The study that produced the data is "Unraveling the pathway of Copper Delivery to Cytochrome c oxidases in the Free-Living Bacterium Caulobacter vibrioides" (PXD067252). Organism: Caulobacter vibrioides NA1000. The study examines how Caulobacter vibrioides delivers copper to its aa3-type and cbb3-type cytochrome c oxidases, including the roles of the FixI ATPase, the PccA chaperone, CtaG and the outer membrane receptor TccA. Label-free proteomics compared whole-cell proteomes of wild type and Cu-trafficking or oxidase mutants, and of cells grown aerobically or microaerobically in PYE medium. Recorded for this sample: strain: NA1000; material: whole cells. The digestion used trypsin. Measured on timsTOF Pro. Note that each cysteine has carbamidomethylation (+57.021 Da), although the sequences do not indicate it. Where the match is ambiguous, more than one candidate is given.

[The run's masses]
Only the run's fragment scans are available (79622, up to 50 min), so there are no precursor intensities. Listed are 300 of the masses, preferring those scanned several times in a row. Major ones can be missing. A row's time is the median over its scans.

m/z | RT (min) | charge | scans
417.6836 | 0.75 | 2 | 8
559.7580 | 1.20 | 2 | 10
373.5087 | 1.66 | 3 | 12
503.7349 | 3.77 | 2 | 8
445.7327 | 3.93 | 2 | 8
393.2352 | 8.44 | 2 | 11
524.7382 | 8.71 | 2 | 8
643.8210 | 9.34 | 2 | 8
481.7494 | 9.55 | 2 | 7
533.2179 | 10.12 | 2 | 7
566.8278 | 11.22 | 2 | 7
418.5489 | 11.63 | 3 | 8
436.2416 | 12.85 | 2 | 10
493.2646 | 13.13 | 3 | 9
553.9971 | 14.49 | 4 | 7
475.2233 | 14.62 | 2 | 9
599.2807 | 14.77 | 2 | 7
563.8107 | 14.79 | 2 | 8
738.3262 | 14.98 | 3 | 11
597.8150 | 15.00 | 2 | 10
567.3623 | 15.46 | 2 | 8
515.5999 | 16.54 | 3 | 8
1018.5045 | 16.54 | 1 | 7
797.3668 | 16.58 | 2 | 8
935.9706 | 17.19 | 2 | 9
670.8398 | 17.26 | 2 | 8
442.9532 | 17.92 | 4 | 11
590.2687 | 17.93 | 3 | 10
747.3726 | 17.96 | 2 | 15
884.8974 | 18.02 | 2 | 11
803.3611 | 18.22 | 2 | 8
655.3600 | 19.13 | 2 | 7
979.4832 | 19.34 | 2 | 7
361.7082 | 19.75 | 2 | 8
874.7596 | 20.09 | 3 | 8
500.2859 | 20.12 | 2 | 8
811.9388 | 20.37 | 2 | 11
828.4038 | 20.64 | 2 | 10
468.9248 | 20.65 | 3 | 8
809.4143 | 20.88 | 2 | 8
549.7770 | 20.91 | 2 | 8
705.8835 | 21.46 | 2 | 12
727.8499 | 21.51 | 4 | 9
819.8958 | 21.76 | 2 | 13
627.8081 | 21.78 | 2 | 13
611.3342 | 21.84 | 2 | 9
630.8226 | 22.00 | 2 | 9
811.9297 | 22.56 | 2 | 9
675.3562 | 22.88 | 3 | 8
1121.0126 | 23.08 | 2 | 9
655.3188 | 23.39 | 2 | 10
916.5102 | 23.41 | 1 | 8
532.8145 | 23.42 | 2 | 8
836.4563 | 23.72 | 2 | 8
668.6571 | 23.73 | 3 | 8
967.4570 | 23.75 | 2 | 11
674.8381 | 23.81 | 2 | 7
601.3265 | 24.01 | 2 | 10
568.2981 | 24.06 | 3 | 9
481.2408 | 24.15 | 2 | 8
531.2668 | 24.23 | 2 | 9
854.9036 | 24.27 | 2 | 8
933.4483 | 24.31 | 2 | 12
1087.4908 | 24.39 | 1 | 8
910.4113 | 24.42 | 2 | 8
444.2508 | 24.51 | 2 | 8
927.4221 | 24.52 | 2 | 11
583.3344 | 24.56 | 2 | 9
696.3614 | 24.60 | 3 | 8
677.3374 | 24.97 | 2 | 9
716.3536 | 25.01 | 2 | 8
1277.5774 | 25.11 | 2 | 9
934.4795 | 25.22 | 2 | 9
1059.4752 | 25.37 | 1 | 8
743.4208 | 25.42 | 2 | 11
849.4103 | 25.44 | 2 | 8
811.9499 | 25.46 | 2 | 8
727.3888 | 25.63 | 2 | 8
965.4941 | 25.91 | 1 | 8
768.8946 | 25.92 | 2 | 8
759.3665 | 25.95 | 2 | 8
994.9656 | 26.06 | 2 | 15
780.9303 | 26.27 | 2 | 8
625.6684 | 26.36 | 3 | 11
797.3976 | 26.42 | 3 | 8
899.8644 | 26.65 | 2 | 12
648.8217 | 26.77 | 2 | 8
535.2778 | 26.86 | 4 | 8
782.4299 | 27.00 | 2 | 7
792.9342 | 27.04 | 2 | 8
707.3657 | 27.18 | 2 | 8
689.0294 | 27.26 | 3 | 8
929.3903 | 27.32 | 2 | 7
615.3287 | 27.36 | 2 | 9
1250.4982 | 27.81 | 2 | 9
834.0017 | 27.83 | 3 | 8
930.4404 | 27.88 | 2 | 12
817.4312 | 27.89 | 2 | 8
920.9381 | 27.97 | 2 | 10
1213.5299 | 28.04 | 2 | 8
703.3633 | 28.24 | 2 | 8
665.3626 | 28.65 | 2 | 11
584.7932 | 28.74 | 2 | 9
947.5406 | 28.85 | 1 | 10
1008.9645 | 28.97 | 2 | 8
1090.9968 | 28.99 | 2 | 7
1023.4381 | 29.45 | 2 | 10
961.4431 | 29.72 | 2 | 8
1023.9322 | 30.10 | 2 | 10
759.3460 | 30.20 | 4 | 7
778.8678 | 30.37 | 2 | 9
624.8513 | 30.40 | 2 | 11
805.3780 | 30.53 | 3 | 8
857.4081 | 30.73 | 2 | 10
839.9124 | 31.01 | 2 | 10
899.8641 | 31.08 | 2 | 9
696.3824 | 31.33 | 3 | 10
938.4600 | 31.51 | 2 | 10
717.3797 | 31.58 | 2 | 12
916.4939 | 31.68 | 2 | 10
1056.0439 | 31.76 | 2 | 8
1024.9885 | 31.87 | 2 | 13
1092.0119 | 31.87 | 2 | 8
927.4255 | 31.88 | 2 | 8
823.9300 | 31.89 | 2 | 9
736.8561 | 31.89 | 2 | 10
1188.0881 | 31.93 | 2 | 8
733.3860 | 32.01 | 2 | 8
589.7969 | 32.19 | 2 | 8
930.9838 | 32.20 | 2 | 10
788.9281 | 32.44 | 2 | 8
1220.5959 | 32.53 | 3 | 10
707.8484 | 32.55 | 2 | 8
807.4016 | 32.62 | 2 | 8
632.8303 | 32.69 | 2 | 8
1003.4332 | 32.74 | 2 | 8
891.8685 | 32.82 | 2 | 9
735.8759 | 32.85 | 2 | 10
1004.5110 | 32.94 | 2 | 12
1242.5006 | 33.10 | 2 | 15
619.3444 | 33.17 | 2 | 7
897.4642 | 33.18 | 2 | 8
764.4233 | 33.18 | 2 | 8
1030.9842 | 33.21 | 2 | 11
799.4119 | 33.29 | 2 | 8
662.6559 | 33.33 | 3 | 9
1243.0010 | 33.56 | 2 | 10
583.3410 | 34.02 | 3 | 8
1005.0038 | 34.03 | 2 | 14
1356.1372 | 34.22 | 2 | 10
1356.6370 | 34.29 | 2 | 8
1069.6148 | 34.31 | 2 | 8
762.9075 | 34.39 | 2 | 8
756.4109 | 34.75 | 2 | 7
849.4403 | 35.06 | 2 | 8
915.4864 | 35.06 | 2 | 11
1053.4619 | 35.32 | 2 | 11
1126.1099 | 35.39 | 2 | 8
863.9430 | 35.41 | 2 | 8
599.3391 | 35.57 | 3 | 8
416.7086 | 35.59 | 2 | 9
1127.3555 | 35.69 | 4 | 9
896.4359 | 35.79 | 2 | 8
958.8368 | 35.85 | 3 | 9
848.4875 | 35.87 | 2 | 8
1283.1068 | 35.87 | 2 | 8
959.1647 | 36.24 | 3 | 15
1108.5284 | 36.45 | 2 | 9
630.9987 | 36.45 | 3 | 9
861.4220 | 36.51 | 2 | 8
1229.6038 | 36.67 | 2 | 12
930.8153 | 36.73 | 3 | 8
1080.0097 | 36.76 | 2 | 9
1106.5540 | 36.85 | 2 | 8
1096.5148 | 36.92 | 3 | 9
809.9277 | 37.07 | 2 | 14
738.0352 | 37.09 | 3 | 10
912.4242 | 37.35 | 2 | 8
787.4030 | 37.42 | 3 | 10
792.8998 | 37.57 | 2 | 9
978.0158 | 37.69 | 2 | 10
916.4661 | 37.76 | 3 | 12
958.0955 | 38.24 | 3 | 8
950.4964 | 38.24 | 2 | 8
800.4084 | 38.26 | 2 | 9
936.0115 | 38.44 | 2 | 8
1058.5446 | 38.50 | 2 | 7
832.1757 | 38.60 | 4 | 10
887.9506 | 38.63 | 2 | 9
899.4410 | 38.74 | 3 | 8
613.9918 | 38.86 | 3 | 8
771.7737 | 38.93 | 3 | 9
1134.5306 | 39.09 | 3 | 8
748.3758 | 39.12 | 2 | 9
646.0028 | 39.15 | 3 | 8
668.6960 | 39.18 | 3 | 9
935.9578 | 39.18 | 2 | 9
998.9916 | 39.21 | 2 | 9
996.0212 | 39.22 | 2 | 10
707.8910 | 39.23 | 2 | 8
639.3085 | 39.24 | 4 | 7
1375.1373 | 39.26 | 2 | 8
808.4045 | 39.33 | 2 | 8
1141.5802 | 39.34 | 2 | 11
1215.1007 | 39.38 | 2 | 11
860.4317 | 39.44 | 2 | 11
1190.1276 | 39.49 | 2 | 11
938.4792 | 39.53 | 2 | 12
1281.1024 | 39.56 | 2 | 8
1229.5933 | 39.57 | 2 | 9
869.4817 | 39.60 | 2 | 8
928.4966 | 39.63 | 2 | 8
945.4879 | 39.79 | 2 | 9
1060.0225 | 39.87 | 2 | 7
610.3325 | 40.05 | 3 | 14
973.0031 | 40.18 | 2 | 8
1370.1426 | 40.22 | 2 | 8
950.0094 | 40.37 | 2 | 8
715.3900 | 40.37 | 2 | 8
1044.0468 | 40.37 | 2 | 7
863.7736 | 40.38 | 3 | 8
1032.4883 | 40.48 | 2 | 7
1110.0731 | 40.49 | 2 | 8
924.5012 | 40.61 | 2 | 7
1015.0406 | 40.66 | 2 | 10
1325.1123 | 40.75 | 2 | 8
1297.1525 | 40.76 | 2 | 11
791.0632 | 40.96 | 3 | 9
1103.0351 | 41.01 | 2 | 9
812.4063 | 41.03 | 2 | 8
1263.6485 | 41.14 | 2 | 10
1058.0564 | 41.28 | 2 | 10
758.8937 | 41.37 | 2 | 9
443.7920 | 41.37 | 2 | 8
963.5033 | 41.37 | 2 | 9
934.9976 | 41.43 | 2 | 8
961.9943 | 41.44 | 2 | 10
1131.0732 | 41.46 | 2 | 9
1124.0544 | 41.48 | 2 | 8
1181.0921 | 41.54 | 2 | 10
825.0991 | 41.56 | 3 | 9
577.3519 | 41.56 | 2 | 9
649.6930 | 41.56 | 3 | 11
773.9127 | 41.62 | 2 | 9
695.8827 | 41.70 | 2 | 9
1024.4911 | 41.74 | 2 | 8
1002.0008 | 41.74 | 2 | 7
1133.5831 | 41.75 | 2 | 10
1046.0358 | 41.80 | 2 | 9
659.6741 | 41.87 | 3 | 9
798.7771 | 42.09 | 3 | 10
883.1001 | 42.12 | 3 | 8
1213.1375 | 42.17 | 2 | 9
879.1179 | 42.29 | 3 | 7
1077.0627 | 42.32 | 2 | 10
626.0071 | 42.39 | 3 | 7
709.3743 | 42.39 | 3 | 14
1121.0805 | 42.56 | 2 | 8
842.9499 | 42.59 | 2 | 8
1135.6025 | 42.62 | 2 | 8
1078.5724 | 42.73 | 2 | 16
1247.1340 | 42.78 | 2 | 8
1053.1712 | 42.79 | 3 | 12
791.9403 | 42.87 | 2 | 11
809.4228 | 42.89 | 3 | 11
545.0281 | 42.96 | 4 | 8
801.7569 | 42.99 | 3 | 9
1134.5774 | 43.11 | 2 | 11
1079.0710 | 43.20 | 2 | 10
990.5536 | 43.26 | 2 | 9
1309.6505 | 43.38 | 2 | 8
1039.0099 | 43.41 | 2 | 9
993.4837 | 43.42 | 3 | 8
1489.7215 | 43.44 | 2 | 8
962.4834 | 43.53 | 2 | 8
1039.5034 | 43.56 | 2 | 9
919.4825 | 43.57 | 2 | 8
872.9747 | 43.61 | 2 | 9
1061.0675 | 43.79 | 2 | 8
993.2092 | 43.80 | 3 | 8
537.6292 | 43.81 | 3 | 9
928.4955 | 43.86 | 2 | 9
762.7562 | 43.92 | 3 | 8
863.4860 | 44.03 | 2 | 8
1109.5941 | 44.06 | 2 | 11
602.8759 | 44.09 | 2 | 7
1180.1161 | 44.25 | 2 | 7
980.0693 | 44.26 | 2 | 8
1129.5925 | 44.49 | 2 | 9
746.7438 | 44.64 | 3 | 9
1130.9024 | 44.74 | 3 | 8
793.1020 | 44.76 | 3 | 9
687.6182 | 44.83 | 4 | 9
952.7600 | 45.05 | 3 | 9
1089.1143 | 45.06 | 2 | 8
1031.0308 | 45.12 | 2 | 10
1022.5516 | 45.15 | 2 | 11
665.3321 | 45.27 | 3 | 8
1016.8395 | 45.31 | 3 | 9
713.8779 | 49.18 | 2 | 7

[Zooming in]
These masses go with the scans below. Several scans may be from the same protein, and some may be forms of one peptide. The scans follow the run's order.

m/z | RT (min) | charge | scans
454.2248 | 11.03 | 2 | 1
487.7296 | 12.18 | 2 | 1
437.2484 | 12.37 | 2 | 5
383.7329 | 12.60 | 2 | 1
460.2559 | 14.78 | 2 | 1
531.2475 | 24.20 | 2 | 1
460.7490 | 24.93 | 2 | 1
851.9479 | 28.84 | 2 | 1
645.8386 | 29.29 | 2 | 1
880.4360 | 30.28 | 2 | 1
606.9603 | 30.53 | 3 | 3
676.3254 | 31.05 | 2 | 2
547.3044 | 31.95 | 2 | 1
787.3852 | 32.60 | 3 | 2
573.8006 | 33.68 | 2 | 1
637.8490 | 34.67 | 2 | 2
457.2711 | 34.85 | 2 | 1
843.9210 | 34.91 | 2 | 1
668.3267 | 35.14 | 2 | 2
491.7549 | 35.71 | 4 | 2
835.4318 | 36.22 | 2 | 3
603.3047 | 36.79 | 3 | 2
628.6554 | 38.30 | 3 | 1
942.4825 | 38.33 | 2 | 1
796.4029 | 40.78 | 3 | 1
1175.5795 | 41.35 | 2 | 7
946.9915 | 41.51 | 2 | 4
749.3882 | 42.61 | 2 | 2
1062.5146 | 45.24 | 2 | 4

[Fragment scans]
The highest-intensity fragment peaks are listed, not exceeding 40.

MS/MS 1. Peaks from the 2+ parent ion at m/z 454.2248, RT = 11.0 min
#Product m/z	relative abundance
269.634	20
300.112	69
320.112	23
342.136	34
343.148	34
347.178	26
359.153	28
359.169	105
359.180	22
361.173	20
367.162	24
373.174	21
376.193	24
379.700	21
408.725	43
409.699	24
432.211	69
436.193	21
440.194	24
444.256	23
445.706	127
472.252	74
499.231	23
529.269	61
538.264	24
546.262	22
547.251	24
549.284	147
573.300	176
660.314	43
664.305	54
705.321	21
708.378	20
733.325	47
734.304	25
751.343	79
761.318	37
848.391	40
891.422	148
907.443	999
Suggested sequence: RSDLTCR [99%]
Fragment annotation: 907.443 -> p, 573.300 -> b5, 549.284 -> y4, 445.706 -> p-NH3++, 359.169 -> b3, 751.343 -> y6, 472.252 -> b4, 664.305 -> y5, 733.325 -> b6, 342.136 -> b3-NH3, 734.304 -> y6-NH3, 367.162 -> b6++, 444.256 -> a4, 436.193 -> y3

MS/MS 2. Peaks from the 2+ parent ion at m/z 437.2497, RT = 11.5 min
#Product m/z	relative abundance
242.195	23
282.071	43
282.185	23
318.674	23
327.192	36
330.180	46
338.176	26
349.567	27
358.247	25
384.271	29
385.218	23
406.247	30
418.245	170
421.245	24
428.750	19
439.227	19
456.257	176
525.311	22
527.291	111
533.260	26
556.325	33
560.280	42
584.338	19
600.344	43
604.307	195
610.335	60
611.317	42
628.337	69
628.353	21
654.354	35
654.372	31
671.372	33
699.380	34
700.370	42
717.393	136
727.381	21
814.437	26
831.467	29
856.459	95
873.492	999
Suggested sequence: RIADATAR [99%]
Fragment annotation: 873.492 -> p, 604.307 -> y6, 456.257 -> b4, 418.245 -> y4, 717.393 -> y7, 527.291 -> b5, 628.337 -> b6, 610.335 -> b6-H2O, 330.180 -> y3-NH3, 600.344 -> a6, 611.317 -> b6-NH3, 700.370 -> y7-NH3, 699.380 -> b7, 533.260 -> y5, 242.195 -> a2, 439.227 -> b4-NH3

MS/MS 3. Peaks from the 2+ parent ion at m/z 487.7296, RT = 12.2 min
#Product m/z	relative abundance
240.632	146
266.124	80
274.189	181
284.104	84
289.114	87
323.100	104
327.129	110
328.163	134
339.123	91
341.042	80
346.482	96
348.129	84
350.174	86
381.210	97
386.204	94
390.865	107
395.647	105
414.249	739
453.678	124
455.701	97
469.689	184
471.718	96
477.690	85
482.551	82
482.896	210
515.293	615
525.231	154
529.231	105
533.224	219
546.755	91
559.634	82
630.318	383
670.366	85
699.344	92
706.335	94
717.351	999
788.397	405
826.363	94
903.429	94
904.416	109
Suggested sequence: ADASDTPAAR [99%]
Fragment annotation: 717.351 -> y7, 414.249 -> y4, 515.293 -> y5, 788.397 -> y8, 630.318 -> y6, 327.129 -> b4-H2O, 903.429 -> y9, 699.344 -> y7-H2O, 350.174 -> y7-H2O++

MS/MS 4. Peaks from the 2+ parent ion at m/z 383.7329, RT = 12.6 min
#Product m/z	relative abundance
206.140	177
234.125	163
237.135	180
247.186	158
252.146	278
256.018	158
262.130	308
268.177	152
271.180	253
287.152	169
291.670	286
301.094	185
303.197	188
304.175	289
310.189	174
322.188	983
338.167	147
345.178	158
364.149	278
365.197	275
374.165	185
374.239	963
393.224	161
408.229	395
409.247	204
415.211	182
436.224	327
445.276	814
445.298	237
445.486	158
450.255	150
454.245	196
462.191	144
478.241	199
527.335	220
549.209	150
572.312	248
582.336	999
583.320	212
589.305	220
Suggested sequence: ALHAAGVK [99%]
Fragment annotation: 582.336 -> y6, 322.188 -> b3, 374.239 -> y4, 445.276 -> y5, 304.175 -> b3-H2O, 291.670 -> y6++, 393.224 -> b4

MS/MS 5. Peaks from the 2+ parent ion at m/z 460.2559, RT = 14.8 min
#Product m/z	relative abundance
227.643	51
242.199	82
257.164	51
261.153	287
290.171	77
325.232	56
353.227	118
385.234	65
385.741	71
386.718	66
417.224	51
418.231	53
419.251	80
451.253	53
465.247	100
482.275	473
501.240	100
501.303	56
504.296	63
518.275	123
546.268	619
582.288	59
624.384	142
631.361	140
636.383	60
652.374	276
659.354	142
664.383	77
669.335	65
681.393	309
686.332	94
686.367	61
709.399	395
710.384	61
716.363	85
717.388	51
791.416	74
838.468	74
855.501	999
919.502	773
Suggested sequence: RLM[Oxidation]EIGGK [98%]
Fragment annotation: 546.268 -> b4, 261.153 -> y3, 652.374 -> b6-CH4SO, 659.354 -> b5, 518.275 -> a4, 353.227 -> b3-CH4SO, 716.363 -> b6, 242.199 -> a2, 451.253 -> p-H2O++, 417.224 -> b3

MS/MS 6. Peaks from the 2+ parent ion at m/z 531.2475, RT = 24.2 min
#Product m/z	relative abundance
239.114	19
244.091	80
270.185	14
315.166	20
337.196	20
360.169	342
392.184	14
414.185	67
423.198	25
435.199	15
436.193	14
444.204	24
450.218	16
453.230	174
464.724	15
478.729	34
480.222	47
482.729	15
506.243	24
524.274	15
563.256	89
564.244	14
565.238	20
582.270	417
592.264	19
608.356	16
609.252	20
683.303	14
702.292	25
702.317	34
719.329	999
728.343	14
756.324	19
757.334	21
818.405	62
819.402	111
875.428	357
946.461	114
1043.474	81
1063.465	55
Suggested sequence: DAGVHEFMR [99%]
Fragment annotation: 719.329 -> y5, 582.270 -> y4, 875.428 -> y7, 360.169 -> y5++, 453.230 -> y3, 946.461 -> y8, 244.091 -> b3, 818.405 -> y6, 480.222 -> b5, 423.198 -> int(GVHE), 702.292 -> y5-NH3, 565.238 -> y4-NH3, 609.252 -> b6, 756.324 -> b7, 464.724 -> y8-H2O++, 436.193 -> y3-NH3

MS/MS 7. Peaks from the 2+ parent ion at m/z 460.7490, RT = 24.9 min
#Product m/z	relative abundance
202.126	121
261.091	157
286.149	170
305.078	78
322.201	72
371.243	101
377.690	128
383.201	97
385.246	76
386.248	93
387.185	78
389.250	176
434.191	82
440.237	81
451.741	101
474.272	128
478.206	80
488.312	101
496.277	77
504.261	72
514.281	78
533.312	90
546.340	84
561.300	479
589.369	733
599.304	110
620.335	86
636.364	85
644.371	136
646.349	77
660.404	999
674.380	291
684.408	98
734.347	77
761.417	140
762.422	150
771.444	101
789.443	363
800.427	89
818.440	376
Suggested sequence: MEATVLTR [99%]
Fragment annotation: 660.404 -> y6, 589.369 -> y5, 789.443 -> y7, 389.250 -> y3, 261.091 -> b2, 371.243 -> y3-H2O, 451.741 -> p-H2O++, 488.312 -> y4, 771.444 -> y7-H2O, 385.246 -> int(ATVL)
Probably co-isolated: TGSISDALR, charge 2, m/z 460.25; its peaks: 561.300 -> y5, 674.380 -> y6, 761.417 -> y7, 818.440 -> y8

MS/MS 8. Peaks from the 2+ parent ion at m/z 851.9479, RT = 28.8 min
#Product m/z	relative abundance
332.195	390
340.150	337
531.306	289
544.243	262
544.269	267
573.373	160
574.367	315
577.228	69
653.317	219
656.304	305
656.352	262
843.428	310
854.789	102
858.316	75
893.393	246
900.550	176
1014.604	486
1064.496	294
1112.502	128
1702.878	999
Suggested sequence: EEVTTEGGLDVIKGQK [90%]
Fragment annotation: 1702.878 -> p, 1014.604 -> y10, 332.195 -> y3, 340.150 -> b3-H2O, 843.428 -> p-NH3++, 900.550 -> y8, 573.373 -> y5, 1112.502 -> b11-H2O

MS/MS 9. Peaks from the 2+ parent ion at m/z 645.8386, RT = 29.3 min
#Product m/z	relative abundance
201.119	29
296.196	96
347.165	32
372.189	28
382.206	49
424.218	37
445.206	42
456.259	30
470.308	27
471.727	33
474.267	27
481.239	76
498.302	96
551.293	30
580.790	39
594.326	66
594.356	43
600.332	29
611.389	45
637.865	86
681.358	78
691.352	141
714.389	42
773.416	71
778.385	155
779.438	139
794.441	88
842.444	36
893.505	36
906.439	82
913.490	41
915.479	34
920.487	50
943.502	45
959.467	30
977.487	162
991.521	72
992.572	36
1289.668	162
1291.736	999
Suggested sequence: LSLAQSGLM[Oxidation]QAR [90%]
Fragment annotation: 977.487 -> y9, 778.385 -> y7, 691.352 -> y6, 296.196 -> b3-H2O, 906.439 -> y8, 714.389 -> y7-CH4SO, 445.206 -> y8-NH3++, 580.790 -> y11-NH3++, 842.444 -> y8-CH4SO, 959.467 -> y9-H2O, 600.332 -> b6
Probably co-isolated: KGNVVLSLGYNK, charge 2, m/z 646.37; its peaks: 424.218 -> y3, 481.239 -> y4, 498.302 -> b5, 611.389 -> b6, 681.358 -> y6, 794.441 -> y7, 893.505 -> y8, 992.572 -> y9

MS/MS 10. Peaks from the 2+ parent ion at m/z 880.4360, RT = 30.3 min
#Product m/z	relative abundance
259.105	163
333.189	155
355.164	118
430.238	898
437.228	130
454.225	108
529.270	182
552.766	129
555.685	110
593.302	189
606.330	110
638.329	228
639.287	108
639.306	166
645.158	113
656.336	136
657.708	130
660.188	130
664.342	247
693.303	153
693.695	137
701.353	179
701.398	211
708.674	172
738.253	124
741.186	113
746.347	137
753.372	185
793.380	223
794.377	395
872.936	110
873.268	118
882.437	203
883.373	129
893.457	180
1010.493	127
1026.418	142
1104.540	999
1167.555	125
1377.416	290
Suggested sequence: GLVNSGQPDVEAYPGTR [90%]
Fragment annotation: 1104.540 -> y10, 430.238 -> y4, 664.342 -> y6, 638.329 -> b7-H2O, 793.380 -> y7, 593.302 -> y5, 639.306 -> b7-NH3, 259.105 -> int(NSG), 333.189 -> y3, 656.336 -> b7, 552.766 -> y10++, 1167.555 -> b12, 454.225 -> b5-NH3

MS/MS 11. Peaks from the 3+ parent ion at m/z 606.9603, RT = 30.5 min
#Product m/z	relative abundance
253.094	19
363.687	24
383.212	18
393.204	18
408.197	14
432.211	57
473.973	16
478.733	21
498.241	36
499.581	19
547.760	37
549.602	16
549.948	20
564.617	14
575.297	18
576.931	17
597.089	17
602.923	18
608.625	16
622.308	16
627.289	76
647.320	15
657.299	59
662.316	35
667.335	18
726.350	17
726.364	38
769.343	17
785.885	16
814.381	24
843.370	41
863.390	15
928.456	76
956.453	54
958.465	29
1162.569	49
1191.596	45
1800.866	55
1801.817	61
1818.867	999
Suggested sequence: GDNVRDWLHVEDHAR [99%]
Fragment annotation: 1818.867 -> p, 928.456 -> a8, 627.289 -> y5, 657.299 -> b6, 432.211 -> y7++, 956.453 -> b8, 1162.569 -> y9, 843.370 -> b7, 498.241 -> y4, 363.687 -> y6++, 814.381 -> b14-NH3++, 478.733 -> b8++, 383.212 -> y3, 726.350 -> y6

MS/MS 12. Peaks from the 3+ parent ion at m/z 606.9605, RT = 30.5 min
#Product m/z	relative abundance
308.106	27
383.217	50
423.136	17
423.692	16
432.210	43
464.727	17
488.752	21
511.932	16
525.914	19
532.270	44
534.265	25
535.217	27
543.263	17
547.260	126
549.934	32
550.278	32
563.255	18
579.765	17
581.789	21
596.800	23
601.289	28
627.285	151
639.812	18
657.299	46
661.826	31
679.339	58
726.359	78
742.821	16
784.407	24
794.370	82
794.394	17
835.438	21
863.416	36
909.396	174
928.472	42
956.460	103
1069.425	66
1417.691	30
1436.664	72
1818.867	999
Same precursor as scan 11 and at about the same time. The peaks in common include that scan's b6, b8, y3, y5, y6 and y7++.
Suggested sequence: GDNVRDWLHVEDHAR [90%]
Fragment annotation: 1818.867 -> p, 627.285 -> y5, 547.260 -> b9++, 956.460 -> b8, 726.359 -> y6, 1436.664 -> b12, 383.217 -> y3, 657.299 -> b6, 432.210 -> y7++, 928.472 -> a8, 863.416 -> y7, 601.289 -> p-NH3+++, 596.800 -> b10++, 488.752 -> y8++, 581.789 -> y9++, 423.692 -> y7-NH3++

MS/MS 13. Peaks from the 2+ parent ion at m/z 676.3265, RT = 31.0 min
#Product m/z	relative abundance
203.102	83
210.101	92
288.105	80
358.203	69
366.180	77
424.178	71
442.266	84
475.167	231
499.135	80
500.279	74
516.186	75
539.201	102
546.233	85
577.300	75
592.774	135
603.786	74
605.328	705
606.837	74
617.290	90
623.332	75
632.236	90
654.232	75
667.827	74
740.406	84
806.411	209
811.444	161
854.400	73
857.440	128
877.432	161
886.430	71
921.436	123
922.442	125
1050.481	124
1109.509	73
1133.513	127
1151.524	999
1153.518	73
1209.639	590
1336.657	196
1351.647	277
Suggested sequence: TVTEDEIEM[Oxidation]LR [90%]
Fragment annotation: 1151.524 -> y9, 1351.647 -> p, 475.167 -> int(TEDE), 806.411 -> y6, 857.440 -> y7-CH4SO, 1133.513 -> y9-H2O, 922.442 -> y7 isotope, 1050.481 -> y8, 921.436 -> y7, 617.290 -> y10-NH3++, 546.233 -> b5

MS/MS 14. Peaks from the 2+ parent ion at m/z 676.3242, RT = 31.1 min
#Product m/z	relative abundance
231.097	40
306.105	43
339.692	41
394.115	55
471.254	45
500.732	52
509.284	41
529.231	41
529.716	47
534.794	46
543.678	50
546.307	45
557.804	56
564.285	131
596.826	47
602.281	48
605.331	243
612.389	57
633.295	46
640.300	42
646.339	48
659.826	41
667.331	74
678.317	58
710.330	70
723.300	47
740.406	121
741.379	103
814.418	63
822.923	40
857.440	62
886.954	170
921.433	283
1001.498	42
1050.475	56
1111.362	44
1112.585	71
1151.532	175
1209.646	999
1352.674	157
Same precursor as scan 13 and at about the same time. Recurring here: that scan's y7, y8 and y9.
Suggested sequence: TVTEDEIEM[Oxidation]LR [90%]
Fragment annotation: 921.433 -> y7, 1151.532 -> y9, 564.285 -> y4, 667.331 -> p-H2O++, 857.440 -> y7-CH4SO, 1050.475 -> y8

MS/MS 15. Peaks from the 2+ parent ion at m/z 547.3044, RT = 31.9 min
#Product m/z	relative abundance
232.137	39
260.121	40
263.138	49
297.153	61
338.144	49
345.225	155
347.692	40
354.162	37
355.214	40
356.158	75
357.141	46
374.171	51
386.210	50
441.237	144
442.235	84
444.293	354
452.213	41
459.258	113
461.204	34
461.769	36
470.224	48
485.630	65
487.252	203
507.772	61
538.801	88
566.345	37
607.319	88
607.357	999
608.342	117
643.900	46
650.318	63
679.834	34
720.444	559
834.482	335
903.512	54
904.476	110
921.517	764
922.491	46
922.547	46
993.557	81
Suggested sequence: TASNLYVLGR [99%]
Fragment annotation: 607.357 -> y5, 921.517 -> y8, 720.444 -> y6, 444.293 -> y4, 834.482 -> y7, 487.252 -> b5, 345.225 -> y3, 459.258 -> a5, 904.476 -> y8-NH3, 356.158 -> b4-H2O, 650.318 -> b6, 903.512 -> y8-H2O, 374.171 -> b4, 263.138 -> int(YV), 470.224 -> b5-NH3, 357.141 -> b4-NH3, 260.121 -> b3, 232.137 -> y2

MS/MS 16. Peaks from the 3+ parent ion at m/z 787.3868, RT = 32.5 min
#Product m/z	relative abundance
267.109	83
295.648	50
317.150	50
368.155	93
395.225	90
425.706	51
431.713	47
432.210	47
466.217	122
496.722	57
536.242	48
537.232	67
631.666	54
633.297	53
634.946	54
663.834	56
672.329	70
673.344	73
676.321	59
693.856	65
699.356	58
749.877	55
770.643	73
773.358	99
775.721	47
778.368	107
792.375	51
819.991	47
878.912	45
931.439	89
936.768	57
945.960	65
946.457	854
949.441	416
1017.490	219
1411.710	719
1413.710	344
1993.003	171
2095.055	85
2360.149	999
Suggested sequence: HETPAPTGASPPSLAPASTHMFR [90%]
Fragment annotation: 2360.149 -> p, 946.457 -> y8, 1411.710 -> y13, 949.441 -> b10, 1017.490 -> y9, 1993.003 -> y20, 466.217 -> b10-H2O++, 778.368 -> y6, 773.358 -> b8-H2O, 368.155 -> b3, 931.439 -> b10-H2O, 267.109 -> b2, 672.329 -> b14++, 749.877 -> y14++, 633.297 -> b6, 295.648 -> y4++, 317.150 -> b6++, 536.242 -> b5, 431.713 -> b9++

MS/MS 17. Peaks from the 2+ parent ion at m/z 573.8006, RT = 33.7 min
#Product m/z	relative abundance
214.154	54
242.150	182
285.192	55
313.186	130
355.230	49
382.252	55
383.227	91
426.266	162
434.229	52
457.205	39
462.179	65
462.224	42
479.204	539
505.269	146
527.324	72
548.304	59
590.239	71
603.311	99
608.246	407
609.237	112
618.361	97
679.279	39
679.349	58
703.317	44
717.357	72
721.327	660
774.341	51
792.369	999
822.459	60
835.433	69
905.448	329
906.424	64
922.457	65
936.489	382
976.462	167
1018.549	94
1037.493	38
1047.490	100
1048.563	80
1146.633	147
Suggested sequence: GALLALEGSCR [99%]
Fragment annotation: 792.369 -> y7, 721.327 -> y6, 479.204 -> y4, 608.246 -> y5, 905.448 -> y8, 242.150 -> b3, 426.266 -> b5, 1018.549 -> y9, 590.239 -> y5-H2O, 462.179 -> y4-NH3, 214.154 -> a3, 774.341 -> y7-H2O, 355.230 -> b4, 703.317 -> y6-H2O

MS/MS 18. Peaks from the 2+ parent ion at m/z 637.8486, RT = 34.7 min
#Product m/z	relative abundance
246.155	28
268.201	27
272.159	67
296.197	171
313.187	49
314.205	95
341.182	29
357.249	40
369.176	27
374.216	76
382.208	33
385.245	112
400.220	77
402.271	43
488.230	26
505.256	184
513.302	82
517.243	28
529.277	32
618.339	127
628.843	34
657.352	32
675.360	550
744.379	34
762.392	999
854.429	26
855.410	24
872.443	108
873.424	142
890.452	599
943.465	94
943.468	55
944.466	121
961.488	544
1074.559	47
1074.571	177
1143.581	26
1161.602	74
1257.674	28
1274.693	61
Relative to scan 9, the neutral mass is about 15.98 Da lighter. Shifted by that mass: scan 9's y6 to 675.360, y7 to 762.392, y8 to 890.452, y9 to 961.488.
Suggested sequence: LSLAQSGLMQAR [99%]
Fragment annotation: 762.392 -> y7, 890.452 -> y8, 675.360 -> y6, 961.488 -> y9, 505.256 -> y4, 1074.571 -> y10, 296.197 -> b3-H2O, 873.424 -> y8-NH3, 618.339 -> y5, 944.466 -> y9-NH3, 385.245 -> b4, 872.443 -> y8-H2O, 314.205 -> b3, 513.302 -> b5, 400.220 -> int(SLAQ), 374.216 -> y3, 1161.602 -> y11, 272.159 -> int(SLA), 1274.693 -> p, 313.187 -> int(LAQ), 357.249 -> a4, 744.379 -> y7-H2O, 628.843 -> p-H2O++, 657.352 -> b7, 529.277 -> y10-NH3++, 246.155 -> y2, 488.230 -> y4-NH3

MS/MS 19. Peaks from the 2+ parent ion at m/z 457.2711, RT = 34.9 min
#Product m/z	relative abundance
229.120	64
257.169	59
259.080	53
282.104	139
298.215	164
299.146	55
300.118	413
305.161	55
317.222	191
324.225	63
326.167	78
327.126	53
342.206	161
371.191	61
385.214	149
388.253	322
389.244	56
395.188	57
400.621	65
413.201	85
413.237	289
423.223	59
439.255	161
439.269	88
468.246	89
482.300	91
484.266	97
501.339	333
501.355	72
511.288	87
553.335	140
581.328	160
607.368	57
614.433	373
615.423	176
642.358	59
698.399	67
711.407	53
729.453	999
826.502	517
Suggested sequence: SPDLLAAVK [99%]
Fragment annotation: 729.453 -> y7, 826.502 -> y8, 300.118 -> b3, 614.433 -> y6, 501.339 -> y5, 388.253 -> y4, 413.237 -> int(DLLA), 317.222 -> y3, 439.255 -> int(PDLL), 581.328 -> int(PDLLAA), 282.104 -> b3-H2O, 413.201 -> b4, 229.120 -> int(DL), 395.188 -> b4-H2O

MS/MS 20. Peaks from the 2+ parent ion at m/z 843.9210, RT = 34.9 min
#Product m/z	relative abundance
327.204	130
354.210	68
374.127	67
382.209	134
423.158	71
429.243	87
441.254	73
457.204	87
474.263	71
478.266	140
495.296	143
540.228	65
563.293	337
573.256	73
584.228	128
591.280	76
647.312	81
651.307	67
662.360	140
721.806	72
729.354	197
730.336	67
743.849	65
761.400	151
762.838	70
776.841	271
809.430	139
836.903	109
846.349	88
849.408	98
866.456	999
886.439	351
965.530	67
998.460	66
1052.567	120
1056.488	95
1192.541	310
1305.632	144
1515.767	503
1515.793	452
Suggested sequence: GNPLLTDSELTNAEGR [90%]
Fragment annotation: 1515.767 -> y14, 1192.541 -> y11, 1305.632 -> y12, 495.296 -> b5, 478.266 -> b5-NH3, 382.209 -> b4, 647.312 -> y6

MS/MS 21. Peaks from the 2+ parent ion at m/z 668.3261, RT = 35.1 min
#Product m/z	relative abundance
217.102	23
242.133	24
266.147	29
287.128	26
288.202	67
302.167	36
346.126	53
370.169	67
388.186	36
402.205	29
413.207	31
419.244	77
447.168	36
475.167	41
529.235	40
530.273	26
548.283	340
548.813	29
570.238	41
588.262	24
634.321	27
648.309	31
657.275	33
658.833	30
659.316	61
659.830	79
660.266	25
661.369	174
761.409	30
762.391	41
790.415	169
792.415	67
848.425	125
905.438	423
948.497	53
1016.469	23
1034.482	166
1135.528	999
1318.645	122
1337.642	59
Compared with scan 14, this peptide measures about 16.00 Da lighter. Shifted by that mass: that scan's y4 to 548.283, y7 to 905.438, y8 to 1034.482, y9 to 1135.528.
Suggested sequence: TVTEDEIEMLR [99%]
Fragment annotation: 1135.528 -> y9, 905.438 -> y7, 548.283 -> y4, 661.369 -> y5, 790.415 -> y6, 1034.482 -> y8, 419.244 -> y3, 288.202 -> y2, 659.316 -> p-H2O++, 346.126 -> int(TED), 475.167 -> int(TEDE), 302.167 -> b3, 657.275 -> b6-H2O, 413.207 -> b4-H2O, 530.273 -> y4-H2O, 1016.469 -> y8-H2O

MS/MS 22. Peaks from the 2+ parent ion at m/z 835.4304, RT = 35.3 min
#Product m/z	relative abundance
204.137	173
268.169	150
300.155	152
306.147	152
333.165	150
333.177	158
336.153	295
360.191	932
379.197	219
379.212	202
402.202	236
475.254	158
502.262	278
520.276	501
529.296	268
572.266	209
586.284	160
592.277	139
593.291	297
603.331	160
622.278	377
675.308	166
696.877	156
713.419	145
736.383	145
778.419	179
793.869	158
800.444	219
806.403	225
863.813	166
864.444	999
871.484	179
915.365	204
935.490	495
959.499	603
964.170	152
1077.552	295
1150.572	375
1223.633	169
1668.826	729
Suggested sequence: LTYAASQASLAM[Oxidation]LEGK [90%]
Fragment annotation: 864.444 -> y8, 360.191 -> b3-H2O, 520.276 -> b5, 935.490 -> y9, 1150.572 -> y11, 593.291 -> y5, 336.153 -> int(TYA), 1077.552 -> b11, 502.262 -> b5-H2O, 529.296 -> y5-CH4SO, 806.403 -> b8, 871.484 -> y9-CH4SO, 204.137 -> y2, 333.177 -> y3, 300.155 -> int(LEG), 306.147 -> int(YAA), 713.419 -> y7-CH4SO

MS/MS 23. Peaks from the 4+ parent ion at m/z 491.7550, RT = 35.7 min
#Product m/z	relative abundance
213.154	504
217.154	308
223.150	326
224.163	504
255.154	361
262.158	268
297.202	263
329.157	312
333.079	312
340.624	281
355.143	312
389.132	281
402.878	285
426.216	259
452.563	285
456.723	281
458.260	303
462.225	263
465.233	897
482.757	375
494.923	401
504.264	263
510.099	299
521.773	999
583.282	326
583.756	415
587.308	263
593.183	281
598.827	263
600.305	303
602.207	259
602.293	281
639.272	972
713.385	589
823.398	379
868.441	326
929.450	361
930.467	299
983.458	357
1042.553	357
Suggested sequence: HISDADIAVLTDLCHKR [90%]
Fragment annotation: 521.773 -> y8++, 639.272 -> b6, 465.233 -> y7++, 713.385 -> y5, 823.398 -> b8, 929.450 -> y7, 1042.553 -> y8, 583.282 -> y4-NH3, 600.305 -> y4, 389.132 -> int(SDAD), 456.723 -> y7-NH3++

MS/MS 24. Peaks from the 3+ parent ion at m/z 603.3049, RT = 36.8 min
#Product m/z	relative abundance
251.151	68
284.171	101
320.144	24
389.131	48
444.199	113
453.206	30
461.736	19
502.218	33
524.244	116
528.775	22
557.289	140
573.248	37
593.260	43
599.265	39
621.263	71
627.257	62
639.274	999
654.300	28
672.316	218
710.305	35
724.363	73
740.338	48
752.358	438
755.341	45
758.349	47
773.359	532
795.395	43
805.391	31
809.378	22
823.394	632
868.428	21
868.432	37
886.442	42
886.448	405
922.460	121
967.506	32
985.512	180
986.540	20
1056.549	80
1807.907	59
Relative to scan 23, this peptide measures about 156.10 Da lighter. Shared peaks include that scan's b6 and b8. Shifted by that mass: scan 23's y4 to 444.199 (y3 here), y5 to 557.289 (y4 here), y7 to 773.359 (y6 here), y8 to 886.448 (y7 here).
Suggested sequence: HISDADIAVLTDLCHK [99%]
Fragment annotation: 639.274 -> b6, 823.394 -> b8, 773.359 -> y6, 752.358 -> b7, 886.448 -> y7, 672.316 -> y5, 985.512 -> y8, 557.289 -> y4, 922.460 -> b9, 524.244 -> b5, 444.199 -> y3, 284.171 -> y2, 1056.549 -> y9, 724.363 -> a7, 621.263 -> b6-H2O, 251.151 -> b2, 1807.907 -> p, 389.131 -> int(SDAD), 755.341 -> y6-H2O, 795.395 -> a8, 868.432 -> y7-H2O, 967.506 -> y8-H2O, 805.391 -> b8-H2O, 453.206 -> b4, 654.300 -> y5-H2O, 320.144 -> b6++, 528.775 -> y9++, 461.736 -> b9++

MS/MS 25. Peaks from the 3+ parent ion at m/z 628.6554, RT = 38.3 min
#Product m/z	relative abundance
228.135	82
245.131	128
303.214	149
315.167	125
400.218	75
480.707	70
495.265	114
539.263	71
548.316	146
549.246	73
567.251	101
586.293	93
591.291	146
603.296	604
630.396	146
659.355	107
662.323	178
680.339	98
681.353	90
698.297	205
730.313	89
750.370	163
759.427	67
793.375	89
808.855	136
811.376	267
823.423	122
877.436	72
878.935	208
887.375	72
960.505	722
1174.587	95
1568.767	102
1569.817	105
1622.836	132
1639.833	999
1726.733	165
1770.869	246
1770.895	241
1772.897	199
Suggested sequence: LMAADAHTIPLFPETEK [90%]
Fragment annotation: 1639.833 -> y15, 960.505 -> y8, 603.296 -> y5, 811.376 -> b8, 1770.869 -> y16, 750.370 -> y6, 245.131 -> b2, 793.375 -> b8-H2O, 877.436 -> y16-NH3++

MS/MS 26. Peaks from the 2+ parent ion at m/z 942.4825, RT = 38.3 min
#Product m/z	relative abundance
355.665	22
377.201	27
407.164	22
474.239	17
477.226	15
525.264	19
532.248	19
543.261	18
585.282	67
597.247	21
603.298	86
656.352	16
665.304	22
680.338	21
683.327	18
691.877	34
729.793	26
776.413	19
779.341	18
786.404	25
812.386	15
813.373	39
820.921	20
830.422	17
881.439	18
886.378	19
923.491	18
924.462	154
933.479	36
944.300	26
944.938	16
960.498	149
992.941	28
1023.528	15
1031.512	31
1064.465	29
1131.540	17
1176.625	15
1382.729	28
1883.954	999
Suggested sequence: LMAADAHTIPLFPETEK [90%]
Fragment annotation: 1883.954 -> p, 924.462 -> b9, 960.498 -> y8, 603.298 -> y5, 585.282 -> y5-H2O, 933.479 -> p-H2O++, 691.877 -> y12++, 1382.729 -> y12, 377.201 -> y3, 656.352 -> y11++

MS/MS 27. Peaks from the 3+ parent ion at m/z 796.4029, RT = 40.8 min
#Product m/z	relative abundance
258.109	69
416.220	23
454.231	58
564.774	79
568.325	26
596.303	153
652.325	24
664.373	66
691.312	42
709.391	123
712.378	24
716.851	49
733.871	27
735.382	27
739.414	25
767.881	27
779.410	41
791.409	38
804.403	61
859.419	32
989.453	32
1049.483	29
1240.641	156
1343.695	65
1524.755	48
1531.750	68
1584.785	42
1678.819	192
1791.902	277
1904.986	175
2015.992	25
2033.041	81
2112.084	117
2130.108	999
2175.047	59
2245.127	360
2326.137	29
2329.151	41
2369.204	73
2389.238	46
Suggested sequence: AADPQLIFVEHGSSGVDGLAFTR [99%]
Fragment annotation: 2130.108 -> y20, 2245.127 -> y21, 1791.902 -> y17, 1678.819 -> y16, 1904.986 -> y18, 596.303 -> b6, 709.391 -> b7, 2112.084 -> y20-H2O, 2033.041 -> y19, 258.109 -> b3, 1531.750 -> y15, 664.373 -> y6, 454.231 -> int(DPQL), 716.851 -> y14++, 779.410 -> y7, 2015.992 -> y19-NH3, 652.325 -> y13++

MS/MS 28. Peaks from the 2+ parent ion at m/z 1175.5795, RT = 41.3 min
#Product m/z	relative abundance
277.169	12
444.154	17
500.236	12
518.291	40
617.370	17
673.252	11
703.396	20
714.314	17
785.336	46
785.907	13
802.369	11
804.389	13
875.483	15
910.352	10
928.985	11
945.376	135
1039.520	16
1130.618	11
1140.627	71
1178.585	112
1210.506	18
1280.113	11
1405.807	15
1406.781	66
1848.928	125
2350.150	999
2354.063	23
Suggested sequence: SWLDPDACPPAPGQGALVIETR [90%]
Fragment annotation: 2350.150 -> p, 945.376 -> b8, 1848.928 -> y18, 1140.627 -> y11, 785.336 -> b7, 518.291 -> y4, 703.396 -> y14++, 1210.506 -> b11, 444.154 -> int(PDAC), 617.370 -> y5, 714.314 -> b6, 1405.807 -> y14

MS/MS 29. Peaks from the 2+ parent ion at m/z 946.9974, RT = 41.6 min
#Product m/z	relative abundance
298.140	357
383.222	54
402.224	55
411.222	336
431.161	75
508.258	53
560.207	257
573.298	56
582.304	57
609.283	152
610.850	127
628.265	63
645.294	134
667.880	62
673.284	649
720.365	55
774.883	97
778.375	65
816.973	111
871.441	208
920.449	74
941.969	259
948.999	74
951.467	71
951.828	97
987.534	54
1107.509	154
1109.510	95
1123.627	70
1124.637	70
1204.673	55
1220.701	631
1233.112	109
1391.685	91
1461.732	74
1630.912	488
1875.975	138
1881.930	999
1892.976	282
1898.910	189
Suggested sequence: DM[Oxidation]PAELPPGLVLAATPER [90%]
Fragment annotation: 673.284 -> b6, 1220.701 -> y12, 1630.912 -> y16, 298.140 -> int(PAE), 411.222 -> int(PAEL), 1892.976 -> p, 560.207 -> b5, 609.283 -> b6-CH4SO, 645.294 -> a6, 610.850 -> y12++, 431.161 -> b4, 1124.637 -> y11 isotope, 1123.627 -> y11, 573.298 -> y5

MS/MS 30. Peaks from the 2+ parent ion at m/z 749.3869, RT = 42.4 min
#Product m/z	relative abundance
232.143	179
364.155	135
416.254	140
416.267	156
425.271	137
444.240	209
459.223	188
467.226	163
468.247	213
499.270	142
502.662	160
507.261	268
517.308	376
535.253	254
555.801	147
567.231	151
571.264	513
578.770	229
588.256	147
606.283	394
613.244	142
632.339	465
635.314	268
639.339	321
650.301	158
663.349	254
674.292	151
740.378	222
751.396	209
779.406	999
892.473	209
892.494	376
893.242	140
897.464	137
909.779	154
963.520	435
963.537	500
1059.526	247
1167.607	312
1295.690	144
Suggested sequence: TTQGFALFDTAIGR [99%]
Fragment annotation: 779.406 -> y7, 632.339 -> y6, 963.520 -> y9, 606.283 -> b6, 517.308 -> y5, 892.494 -> y8, 639.339 -> y12-H2O++, 1167.607 -> y11, 507.261 -> a5, 535.253 -> b5, 740.378 -> p-H2O++, 232.143 -> y2, 416.267 -> y4, 555.801 -> y10++, 1295.690 -> y12

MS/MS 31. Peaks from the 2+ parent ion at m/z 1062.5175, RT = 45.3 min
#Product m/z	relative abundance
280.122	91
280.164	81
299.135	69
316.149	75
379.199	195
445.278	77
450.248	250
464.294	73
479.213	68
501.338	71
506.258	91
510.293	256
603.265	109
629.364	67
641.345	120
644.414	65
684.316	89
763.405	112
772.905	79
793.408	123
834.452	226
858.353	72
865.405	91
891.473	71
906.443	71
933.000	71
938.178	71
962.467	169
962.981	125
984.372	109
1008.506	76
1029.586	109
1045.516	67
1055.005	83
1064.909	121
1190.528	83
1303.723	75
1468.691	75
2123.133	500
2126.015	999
Suggested sequence: EAPVIMCTSEATAEAIFGAR [90%]
Fragment annotation: 510.293 -> b5, 450.248 -> y4, 834.452 -> y8, 379.199 -> b4-H2O, 962.467 -> y18++, 641.345 -> b6, 763.405 -> y7

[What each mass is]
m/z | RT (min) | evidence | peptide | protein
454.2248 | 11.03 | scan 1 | RSDLTCR | cleD
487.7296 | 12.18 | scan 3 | ADASDTPAAR | cleD
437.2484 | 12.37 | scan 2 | RIADATAR | pdxJ
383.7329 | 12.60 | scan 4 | ALHAAGVK | GPH-family phosphatase (A0A0H3C789)
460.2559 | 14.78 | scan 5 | RLM[Oxidation]EIGGK | hemC
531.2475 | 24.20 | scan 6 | DAGVHEFMR | cleD
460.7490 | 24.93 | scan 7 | MEATVLTR | Glucosamine-6-phosphate deaminase (A0A0H3C5F8)
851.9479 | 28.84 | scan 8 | EEVTTEGGLDVIKGQK | pdxJ
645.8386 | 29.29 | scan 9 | LSLAQSGLM[Oxidation]QAR | hemC
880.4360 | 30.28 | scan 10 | GLVNSGQPDVEAYPGTR | TonB-dependent receptor (A0A0H3C649)
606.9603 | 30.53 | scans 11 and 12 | GDNVRDWLHVEDHAR | rfbB
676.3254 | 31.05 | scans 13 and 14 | TVTEDEIEM[Oxidation]LR | GPH-family phosphatase (A0A0H3C789)
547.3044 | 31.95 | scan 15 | TASNLYVLGR | Glucosamine-6-phosphate deaminase (A0A0H3C5F8)
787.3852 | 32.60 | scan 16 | HETPAPTGASPPSLAPASTHMFR | Glucosamine-6-phosphate deaminase (A0A0H3C5F8)
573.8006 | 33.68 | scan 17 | GALLALEGSCR | hemC
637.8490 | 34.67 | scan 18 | LSLAQSGLMQAR | hemC
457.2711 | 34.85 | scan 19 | SPDLLAAVK | Glucosamine-6-phosphate deaminase (A0A0H3C5F8)
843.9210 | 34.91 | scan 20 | GNPLLTDSELTNAEGR | TonB-dependent receptor (A0A0H3C649)
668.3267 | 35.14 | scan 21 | TVTEDEIEMLR | GPH-family phosphatase (A0A0H3C789)
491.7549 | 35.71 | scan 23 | HISDADIAVLTDLCHKR | pdxJ
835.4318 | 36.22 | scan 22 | LTYAASQASLAM[Oxidation]LEGK | rfbB
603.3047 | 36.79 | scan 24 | HISDADIAVLTDLCHK | pdxJ
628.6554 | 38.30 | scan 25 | LMAADAHTIPLFPETEK | GPH-family phosphatase (A0A0H3C789)
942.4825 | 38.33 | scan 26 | LMAADAHTIPLFPETEK | GPH-family phosphatase (A0A0H3C789)
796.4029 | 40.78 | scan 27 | AADPQLIFVEHGSSGVDGLAFTR | cleD
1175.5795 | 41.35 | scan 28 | SWLDPDACPPAPGQGALVIETR | hemC
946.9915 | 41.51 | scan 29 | DM[Oxidation]PAELPPGLVLAATPER | hemC
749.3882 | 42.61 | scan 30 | TTQGFALFDTAIGR | methylated-DNA--[protein]-cysteine S-methyltransferase (A0A0H3C4E5)
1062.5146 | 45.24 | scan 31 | EAPVIMCTSEATAEAIFGAR | cleD

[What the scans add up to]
- Scans 1, 3, 6, 27 and 31: 5 peptides of Two-component receiver protein CleD (cleD, A0A0H3CCM2). These scans cover residues 61-83, 87-122 and 171-180 of its 269 residues.
- Scans 2, 8, 23 and 24: 4 peptides of Pyridoxine 5'-phosphate synthase (pdxJ, B8H623). These scans cover residues 51-67 and 101-124 of its 254 residues.
- Scans 4, 13, 14, 21, 25 and 26: 3 peptides of GPH-family phosphatase (CCNA_01715, A0A0H3C789). These scans cover residues 48-58, 86-102 and 106-113 of its 228 residues.
- Scans 5, 9, 17, 18, 28 and 29: 5 peptides of Porphobilinogen deaminase (hemC, B8GXG1). These scans cover residues 16-27, 63-70, 95-112, 196-217 and 243-253 of its 322 residues.
- Scans 7, 15, 16 and 19: 4 peptides of Glucosamine-6-phosphate deaminase (CCNA_00453, A0A0H3C5F8). These scans cover residues 1-31, 124-132 and 224-233 of its 363 residues.
- Scans 10 and 20: 2 peptides of TonB-dependent receptor (CCNA_00170, A0A0H3C649). These scans cover residues 647-662 and 812-828 of its 888 residues.
- Scans 11, 12 and 22: 2 peptides of dTDP-glucose 4,6-dehydratase (rfbB, A0A0H3CDX1). These scans cover residues 39-54 and 223-237 of its 356 residues.